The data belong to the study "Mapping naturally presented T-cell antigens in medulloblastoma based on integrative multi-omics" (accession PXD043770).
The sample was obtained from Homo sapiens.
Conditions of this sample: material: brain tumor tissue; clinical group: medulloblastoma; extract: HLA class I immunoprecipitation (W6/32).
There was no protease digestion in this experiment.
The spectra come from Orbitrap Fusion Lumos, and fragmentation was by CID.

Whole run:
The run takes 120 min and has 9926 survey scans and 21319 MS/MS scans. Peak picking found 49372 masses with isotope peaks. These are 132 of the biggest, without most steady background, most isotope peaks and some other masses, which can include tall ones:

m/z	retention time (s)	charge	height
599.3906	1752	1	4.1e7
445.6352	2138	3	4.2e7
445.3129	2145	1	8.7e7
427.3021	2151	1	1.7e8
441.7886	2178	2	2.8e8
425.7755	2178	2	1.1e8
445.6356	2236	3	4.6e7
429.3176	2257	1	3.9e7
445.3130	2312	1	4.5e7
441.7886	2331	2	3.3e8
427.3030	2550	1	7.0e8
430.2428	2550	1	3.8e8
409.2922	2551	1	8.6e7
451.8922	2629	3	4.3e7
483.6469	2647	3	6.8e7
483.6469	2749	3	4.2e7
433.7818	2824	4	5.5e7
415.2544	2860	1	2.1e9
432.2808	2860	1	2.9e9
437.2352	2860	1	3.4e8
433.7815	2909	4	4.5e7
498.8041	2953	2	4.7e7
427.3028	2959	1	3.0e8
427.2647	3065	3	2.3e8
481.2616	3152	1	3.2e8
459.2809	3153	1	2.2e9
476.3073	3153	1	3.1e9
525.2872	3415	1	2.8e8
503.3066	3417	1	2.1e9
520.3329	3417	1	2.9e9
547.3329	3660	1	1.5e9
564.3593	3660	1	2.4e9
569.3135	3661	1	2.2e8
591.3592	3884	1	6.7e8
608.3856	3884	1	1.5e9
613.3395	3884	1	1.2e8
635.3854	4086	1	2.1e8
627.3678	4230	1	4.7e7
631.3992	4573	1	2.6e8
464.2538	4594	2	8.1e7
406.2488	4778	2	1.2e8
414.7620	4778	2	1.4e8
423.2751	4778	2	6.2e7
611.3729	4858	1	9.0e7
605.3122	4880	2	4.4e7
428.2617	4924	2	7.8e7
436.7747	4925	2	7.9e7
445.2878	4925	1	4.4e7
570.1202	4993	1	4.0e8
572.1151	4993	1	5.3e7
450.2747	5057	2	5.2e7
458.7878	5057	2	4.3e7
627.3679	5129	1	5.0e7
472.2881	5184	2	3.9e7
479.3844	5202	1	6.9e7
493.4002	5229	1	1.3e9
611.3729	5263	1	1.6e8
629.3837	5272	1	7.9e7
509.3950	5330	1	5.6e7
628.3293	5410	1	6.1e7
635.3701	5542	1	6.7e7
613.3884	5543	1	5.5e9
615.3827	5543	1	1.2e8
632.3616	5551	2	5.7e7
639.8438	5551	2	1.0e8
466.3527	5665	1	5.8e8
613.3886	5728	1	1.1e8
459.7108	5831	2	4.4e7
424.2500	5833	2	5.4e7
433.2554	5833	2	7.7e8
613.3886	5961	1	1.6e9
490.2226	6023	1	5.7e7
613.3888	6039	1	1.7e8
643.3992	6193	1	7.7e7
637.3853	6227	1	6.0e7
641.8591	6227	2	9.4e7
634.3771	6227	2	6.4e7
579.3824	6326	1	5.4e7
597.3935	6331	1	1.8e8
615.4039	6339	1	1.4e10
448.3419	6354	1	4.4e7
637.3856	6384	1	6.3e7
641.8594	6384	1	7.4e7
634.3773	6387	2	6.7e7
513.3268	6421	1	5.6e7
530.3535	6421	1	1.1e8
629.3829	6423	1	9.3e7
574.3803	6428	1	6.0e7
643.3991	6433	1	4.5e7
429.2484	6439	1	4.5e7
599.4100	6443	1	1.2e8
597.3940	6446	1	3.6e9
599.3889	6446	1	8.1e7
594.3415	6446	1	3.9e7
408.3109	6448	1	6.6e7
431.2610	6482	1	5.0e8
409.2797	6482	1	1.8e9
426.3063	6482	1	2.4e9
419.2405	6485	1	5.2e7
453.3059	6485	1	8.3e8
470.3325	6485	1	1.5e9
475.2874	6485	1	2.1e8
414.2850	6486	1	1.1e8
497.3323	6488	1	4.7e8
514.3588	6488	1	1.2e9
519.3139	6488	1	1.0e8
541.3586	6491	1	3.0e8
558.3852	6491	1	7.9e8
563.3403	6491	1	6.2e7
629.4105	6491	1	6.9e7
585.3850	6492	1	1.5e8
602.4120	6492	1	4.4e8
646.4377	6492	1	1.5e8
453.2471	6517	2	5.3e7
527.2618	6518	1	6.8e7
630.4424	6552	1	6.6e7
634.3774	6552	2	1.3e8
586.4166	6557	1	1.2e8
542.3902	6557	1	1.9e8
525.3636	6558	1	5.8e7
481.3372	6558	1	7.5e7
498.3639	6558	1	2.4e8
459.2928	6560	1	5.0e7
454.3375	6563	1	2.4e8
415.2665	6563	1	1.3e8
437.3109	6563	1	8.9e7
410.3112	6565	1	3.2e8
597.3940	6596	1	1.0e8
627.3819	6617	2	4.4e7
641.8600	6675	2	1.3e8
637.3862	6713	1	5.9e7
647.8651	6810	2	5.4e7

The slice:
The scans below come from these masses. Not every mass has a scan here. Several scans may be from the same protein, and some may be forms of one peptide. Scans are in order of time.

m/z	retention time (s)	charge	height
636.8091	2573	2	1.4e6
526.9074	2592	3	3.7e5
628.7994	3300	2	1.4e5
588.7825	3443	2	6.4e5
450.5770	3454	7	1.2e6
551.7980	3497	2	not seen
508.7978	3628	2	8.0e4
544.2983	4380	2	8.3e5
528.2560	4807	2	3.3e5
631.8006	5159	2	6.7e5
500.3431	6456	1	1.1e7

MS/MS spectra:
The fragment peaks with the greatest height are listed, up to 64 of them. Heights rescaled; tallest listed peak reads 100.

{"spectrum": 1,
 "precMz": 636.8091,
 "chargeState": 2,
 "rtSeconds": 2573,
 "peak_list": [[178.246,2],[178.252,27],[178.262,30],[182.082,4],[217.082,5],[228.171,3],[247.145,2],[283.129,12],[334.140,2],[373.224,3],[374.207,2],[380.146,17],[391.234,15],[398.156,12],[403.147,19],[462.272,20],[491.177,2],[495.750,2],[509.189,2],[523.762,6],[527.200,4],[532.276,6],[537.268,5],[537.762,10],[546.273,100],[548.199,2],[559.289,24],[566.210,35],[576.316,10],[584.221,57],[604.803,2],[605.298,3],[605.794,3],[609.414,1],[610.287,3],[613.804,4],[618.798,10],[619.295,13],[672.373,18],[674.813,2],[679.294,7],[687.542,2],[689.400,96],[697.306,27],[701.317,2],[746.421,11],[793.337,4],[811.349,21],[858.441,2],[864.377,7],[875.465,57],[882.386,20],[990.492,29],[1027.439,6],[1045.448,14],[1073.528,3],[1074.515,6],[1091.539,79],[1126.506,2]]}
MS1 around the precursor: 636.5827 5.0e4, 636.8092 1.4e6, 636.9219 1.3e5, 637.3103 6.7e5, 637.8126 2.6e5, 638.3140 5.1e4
Best match: KVYANIGEDTY
ID confidence: confident, 99%
Ions assigned:
y1: 182.082
internal DT: 217.082
b2: 228.171
y2: 283.129
b3-H2O: 373.224
b3-NH3: 374.207
y3-H2O: 380.146
b3: 391.234
y3: 398.156
internal GEDT: 403.147
b4: 462.272
b9++: 495.750
y4-H2O: 509.189
y4: 527.200
b10-H2O++: 537.268
b10-NH3++: 537.762
b10++: 546.273
b5-NH3: 559.289
y5-H2O: 566.210
b5: 576.316
y5: 584.221
b6-NH3: 672.373
y6-H2O: 679.294
b6: 689.400
y6: 697.306
b7: 746.421
y7-H2O: 793.337
y7: 811.349
b8-NH3: 858.441
y8-H2O: 864.377
b8: 875.465
y8: 882.386
b9: 990.492
y9-H2O: 1027.439
y9: 1045.448
b10-H2O: 1073.528
b10-NH3: 1074.515
b10: 1091.539
y10-H2O: 1126.506

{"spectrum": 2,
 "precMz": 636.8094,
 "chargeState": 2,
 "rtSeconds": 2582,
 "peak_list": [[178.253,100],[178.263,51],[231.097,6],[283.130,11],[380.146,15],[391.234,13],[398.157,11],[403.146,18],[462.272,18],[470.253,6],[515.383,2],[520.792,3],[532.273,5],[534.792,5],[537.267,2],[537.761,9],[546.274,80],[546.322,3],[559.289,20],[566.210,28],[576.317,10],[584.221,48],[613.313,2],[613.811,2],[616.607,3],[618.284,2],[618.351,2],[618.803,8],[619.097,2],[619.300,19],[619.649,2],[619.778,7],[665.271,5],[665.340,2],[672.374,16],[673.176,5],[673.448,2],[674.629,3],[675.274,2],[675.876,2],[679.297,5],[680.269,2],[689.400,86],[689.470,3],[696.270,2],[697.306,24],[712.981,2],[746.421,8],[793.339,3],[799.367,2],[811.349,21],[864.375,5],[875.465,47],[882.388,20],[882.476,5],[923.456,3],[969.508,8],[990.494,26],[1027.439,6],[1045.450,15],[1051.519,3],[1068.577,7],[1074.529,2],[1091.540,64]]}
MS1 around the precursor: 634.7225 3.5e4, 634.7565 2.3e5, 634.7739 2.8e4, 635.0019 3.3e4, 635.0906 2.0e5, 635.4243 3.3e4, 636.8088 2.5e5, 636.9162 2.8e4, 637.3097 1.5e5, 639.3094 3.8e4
Same precursor as scan 1 and at about the same time. Shared peaks include that scan's b10++, y2, y3, y5, y6, y7, y8 and y9.
Best match: KVYANIGEDTY
ID confidence: confident, 99%
Ions assigned:
y2: 283.130
y3-H2O: 380.146
b3: 391.234
y3: 398.157
internal GEDT: 403.146
b4: 462.272
b10-H2O++: 537.267
b10-NH3++: 537.761
b10++: 546.274
b5-NH3: 559.289
y5-H2O: 566.210
b5: 576.317
y5: 584.221
b6-NH3: 672.374
y6-H2O: 679.297
b6: 689.400
y6: 697.306
b7: 746.421
y7-H2O: 793.339
y7: 811.349
y8-H2O: 864.375
b8: 875.465
y8: 882.388
b9: 990.494
y9-H2O: 1027.439
y9: 1045.450
b10: 1091.540

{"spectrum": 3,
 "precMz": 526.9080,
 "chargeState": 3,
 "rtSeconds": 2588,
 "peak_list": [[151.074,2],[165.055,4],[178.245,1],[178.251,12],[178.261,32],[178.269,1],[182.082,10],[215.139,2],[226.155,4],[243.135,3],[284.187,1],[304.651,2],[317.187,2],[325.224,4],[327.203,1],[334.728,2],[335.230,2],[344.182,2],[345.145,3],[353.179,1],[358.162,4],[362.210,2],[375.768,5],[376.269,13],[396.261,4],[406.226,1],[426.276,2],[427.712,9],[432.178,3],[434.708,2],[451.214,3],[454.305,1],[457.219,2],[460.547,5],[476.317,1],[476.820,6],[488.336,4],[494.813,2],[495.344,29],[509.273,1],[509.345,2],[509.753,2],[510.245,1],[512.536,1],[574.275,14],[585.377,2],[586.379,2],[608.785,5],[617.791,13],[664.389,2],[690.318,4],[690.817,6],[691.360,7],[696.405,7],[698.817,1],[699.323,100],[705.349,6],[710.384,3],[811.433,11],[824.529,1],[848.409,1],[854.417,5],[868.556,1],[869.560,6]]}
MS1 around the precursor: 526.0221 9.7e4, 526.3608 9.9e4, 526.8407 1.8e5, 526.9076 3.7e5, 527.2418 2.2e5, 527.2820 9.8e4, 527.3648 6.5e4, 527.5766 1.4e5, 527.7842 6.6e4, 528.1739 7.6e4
Best match: RQYNRDWQSYY
ID confidence: fairly confident, 90%
Ions assigned:
y1: 182.082
y2: 345.145
y3: 432.178
b7++: 510.245
b8++: 574.275
b9-H2O++: 608.785
b9++: 617.791
b10-H2O++: 690.318
b10-H2O++ M+1: 690.817
b10++: 699.323
Likely co-fragmented peptide: IEDPVRPEV, charge 2, m/z 527.28; its peaks: b2 243.135, y3 344.182, b3 358.162, y6 696.405, b6 710.384, y7 811.433

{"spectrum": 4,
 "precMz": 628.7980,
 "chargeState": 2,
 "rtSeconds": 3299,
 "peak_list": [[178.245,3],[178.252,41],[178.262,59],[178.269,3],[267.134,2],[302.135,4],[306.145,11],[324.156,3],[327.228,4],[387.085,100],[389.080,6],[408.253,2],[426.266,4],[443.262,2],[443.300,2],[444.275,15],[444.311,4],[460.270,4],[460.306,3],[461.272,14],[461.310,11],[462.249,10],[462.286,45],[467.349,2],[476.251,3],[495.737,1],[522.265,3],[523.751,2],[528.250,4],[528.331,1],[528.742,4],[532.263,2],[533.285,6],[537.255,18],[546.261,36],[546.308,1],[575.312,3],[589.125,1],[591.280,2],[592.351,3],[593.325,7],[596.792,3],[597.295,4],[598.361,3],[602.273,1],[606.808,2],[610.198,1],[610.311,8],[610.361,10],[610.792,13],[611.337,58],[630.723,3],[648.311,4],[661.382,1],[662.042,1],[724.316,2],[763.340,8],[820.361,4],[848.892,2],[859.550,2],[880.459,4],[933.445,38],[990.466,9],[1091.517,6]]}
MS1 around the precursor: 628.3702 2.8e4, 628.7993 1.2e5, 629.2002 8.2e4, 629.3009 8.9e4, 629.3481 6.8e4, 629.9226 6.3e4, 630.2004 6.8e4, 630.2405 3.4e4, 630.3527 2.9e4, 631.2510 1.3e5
Best match: RTFQDDGLGTF
ID confidence: confident, 99%
Ions assigned:
y2: 267.134
y3-H2O: 306.145
y3: 324.156
y5-H2O: 476.251
b9++: 495.737
b4: 533.285
b10-H2O++: 537.255
b10++: 546.261
y6-H2O: 591.280
b5: 648.311
y7: 724.316
b6: 763.340
b7: 820.361
b8: 933.445
b9: 990.466
b10: 1091.517

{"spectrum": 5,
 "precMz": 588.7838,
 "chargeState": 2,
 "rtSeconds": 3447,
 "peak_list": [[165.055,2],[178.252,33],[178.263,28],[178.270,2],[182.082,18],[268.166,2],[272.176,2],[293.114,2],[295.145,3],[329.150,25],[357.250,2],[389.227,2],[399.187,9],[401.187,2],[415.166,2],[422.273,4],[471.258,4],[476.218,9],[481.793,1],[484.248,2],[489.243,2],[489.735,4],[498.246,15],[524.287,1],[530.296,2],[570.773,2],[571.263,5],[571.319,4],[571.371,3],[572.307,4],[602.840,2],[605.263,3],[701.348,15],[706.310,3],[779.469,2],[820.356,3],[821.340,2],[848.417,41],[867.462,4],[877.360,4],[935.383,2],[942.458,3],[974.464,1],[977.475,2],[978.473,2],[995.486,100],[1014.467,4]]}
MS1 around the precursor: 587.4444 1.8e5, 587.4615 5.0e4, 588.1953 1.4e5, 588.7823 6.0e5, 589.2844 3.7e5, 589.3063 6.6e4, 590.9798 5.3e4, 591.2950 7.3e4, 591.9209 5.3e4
Best match: KINDTEFFY
ID confidence: confident, 99%
Ions assigned:
y1: 182.082
internal FF: 295.145
y2: 329.150
b4: 471.258
y3: 476.218
b8-H2O++: 489.243
b8-NH3++: 489.735
b8++: 498.246
b5: 572.307
y4: 605.263
b6: 701.348
y5: 706.310
y6: 821.340
b7: 848.417
y7: 935.383
b8-H2O: 977.475
b8-H2O M+1: 978.473
b8: 995.486

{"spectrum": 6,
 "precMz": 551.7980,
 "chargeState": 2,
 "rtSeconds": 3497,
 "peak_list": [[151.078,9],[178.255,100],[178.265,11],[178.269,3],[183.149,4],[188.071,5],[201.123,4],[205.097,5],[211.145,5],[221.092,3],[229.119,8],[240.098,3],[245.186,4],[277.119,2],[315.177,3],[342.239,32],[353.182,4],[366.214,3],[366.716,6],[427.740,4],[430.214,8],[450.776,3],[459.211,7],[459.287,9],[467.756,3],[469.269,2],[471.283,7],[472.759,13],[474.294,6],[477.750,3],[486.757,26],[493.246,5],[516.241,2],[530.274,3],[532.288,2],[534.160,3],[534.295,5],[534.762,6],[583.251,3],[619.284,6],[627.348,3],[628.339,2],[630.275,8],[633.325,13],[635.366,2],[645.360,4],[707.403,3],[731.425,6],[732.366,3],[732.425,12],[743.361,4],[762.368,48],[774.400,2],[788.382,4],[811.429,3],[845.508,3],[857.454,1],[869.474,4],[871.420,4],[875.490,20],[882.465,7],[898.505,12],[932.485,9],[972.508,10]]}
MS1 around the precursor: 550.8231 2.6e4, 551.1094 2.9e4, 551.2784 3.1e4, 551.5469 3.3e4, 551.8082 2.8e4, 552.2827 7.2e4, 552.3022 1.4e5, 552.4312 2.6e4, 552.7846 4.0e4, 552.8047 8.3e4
Best match: AVSLIREEW
ID confidence: fairly confident, 90%
Ions assigned:
y1: 205.097
y4: 619.284
y5: 732.366
b8: 898.505
y7: 932.485
Likely co-fragmented peptide: VEKEFEPLL, charge 2, m/z 552.30; its peaks: b2 229.119, y2 245.186, y3 342.239, y4 471.283, b5 633.325, b6 762.368, y7 875.490, b8 972.508

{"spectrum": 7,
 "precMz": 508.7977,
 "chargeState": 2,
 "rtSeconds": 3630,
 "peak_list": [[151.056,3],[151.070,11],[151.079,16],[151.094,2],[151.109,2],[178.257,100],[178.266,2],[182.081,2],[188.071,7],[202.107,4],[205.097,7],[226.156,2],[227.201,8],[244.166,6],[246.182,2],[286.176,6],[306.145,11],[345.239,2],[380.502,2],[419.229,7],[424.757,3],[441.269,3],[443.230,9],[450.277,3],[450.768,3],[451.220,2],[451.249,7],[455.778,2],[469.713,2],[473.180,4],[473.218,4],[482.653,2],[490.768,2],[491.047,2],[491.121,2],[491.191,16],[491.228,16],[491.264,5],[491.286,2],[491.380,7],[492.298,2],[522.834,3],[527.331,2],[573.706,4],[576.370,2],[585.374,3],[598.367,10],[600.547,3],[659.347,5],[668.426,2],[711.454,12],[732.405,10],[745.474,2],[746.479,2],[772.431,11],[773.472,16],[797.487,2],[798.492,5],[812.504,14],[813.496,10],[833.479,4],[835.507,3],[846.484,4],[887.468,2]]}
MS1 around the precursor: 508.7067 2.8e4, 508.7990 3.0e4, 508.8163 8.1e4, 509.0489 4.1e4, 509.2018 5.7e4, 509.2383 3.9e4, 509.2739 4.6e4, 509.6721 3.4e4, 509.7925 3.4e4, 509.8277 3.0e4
Best match: AVSRLALTW
ID confidence: confident, 98%
Ions assigned:
y1: 205.097
y2: 306.145
y3: 419.229
b5: 527.331
b6: 598.367
b7: 711.454
b8: 812.504
y7: 846.484

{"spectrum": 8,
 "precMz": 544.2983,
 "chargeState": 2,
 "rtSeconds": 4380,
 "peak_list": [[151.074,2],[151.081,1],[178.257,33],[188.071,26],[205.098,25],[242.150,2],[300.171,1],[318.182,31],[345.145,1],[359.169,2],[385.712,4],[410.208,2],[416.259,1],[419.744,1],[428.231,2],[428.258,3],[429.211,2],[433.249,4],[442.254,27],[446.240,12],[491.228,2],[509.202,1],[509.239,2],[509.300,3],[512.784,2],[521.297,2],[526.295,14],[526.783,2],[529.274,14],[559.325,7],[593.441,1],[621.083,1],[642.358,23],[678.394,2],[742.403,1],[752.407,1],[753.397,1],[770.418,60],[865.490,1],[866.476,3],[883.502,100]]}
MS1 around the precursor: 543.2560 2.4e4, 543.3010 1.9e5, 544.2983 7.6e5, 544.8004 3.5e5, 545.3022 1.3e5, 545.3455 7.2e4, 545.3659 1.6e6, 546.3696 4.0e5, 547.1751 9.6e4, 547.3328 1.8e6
Best match: RSDGLLQLW
ID confidence: confident, 99%
Ions assigned:
y1: 205.098
internal LQ: 242.150
y2-H2O: 300.171
y2: 318.182
b3: 359.169
b7++: 385.712
y3-H2O: 428.231
y3-NH3: 429.211
b8-H2O++: 433.249
b8++: 442.254
y3: 446.240
b5: 529.274
y4: 559.325
b6: 642.358
b7-H2O: 752.407
b7-NH3: 753.397
b7: 770.418
b8-H2O: 865.490
b8-NH3: 866.476
b8: 883.502

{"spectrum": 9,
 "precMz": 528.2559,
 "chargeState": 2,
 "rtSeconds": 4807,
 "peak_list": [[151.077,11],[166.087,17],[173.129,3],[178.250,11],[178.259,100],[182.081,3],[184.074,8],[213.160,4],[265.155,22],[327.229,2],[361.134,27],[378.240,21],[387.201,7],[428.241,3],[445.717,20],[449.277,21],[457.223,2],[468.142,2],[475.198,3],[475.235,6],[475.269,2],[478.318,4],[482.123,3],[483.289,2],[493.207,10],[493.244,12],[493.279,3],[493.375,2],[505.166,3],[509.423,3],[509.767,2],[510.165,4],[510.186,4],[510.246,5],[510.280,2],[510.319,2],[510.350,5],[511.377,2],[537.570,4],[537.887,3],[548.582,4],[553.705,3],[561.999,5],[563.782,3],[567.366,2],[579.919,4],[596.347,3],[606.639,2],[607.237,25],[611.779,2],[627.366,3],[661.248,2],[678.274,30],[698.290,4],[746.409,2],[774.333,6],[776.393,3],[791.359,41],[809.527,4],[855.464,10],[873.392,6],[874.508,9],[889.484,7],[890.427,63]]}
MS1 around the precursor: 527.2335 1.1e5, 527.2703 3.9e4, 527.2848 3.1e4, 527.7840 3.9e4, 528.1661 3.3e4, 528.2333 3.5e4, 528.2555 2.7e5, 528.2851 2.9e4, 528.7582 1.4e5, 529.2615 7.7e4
Best match: SEENFAIVF
ID confidence: confident, 99%
Ions assigned:
y1: 166.087
internal IV: 213.160
y2: 265.155
y3: 378.240
y4: 449.277
y5: 596.347
b5: 607.237
b6-NH3: 661.248
b6: 678.274
b7-NH3: 774.333
b7: 791.359
b8: 890.427

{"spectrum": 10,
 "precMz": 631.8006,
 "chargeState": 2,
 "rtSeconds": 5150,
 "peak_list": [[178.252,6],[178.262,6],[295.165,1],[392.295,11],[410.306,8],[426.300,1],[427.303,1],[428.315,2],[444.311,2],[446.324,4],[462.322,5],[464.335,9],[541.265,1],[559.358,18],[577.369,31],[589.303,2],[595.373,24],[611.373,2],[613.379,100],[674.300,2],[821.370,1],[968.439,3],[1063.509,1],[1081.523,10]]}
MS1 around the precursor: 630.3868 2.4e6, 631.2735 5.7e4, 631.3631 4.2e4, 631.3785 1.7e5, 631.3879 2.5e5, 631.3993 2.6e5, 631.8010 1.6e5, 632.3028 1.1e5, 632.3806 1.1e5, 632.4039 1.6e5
Best match: VLDSDGSFFLY
ID confidence: fairly confident, 90%
Ions assigned:
y2: 295.165
y4: 589.303
b7: 674.300
b8: 821.370
b9: 968.439
b10-H2O: 1063.509
b10: 1081.523

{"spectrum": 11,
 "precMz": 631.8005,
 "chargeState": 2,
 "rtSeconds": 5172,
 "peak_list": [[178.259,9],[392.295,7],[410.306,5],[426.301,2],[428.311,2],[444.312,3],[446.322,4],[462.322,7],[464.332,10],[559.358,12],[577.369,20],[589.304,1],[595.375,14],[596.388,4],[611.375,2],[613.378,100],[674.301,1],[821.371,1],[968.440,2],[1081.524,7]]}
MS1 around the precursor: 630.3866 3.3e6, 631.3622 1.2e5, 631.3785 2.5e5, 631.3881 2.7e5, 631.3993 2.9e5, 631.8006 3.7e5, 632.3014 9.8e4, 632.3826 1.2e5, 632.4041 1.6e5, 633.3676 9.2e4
Same precursor as scan 10 and at about the same time. Recurring here: scan 10's b7, b8, b9, b10 and y4.
Best match: VLDSDGSFFLY
ID confidence: fairly confident, 90%
Ions assigned:
y4: 589.304
b7: 674.301
b8: 821.371
b9: 968.440
b10: 1081.524

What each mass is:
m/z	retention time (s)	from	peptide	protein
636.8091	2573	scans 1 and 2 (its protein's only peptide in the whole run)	KVYANIGEDTY	ZBTB33 (rests on one peptide)
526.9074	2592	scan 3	RQYNRDWQSYY	HNRNPUL2
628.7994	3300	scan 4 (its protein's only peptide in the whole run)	RTFQDDGLGTF	SEZ6L (rests on one peptide)
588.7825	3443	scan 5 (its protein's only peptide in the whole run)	KINDTEFFY	CCNG2 (rests on one peptide)
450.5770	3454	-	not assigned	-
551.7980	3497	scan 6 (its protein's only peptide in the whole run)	AVSLIREEW	ZKSCAN8 (rests on one peptide)
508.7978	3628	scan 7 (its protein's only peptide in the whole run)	AVSRLALTW	RAPGEF4 (rests on one peptide)
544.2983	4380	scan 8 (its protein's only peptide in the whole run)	RSDGLLQLW	PHLDA1 (rests on one peptide)
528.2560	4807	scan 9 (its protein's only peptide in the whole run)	SEENFAIVF	ATP6V1B2 (rests on one peptide)
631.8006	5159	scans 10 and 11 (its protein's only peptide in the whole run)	VLDSDGSFFLY	Immunoglobulin gamma-1 heavy chain (P0DOX5) (or a close relative) (rests on one peptide)
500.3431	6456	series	probably a PEG-type polymer or detergent, one of a series 44.026 Da apart in neutral mass	-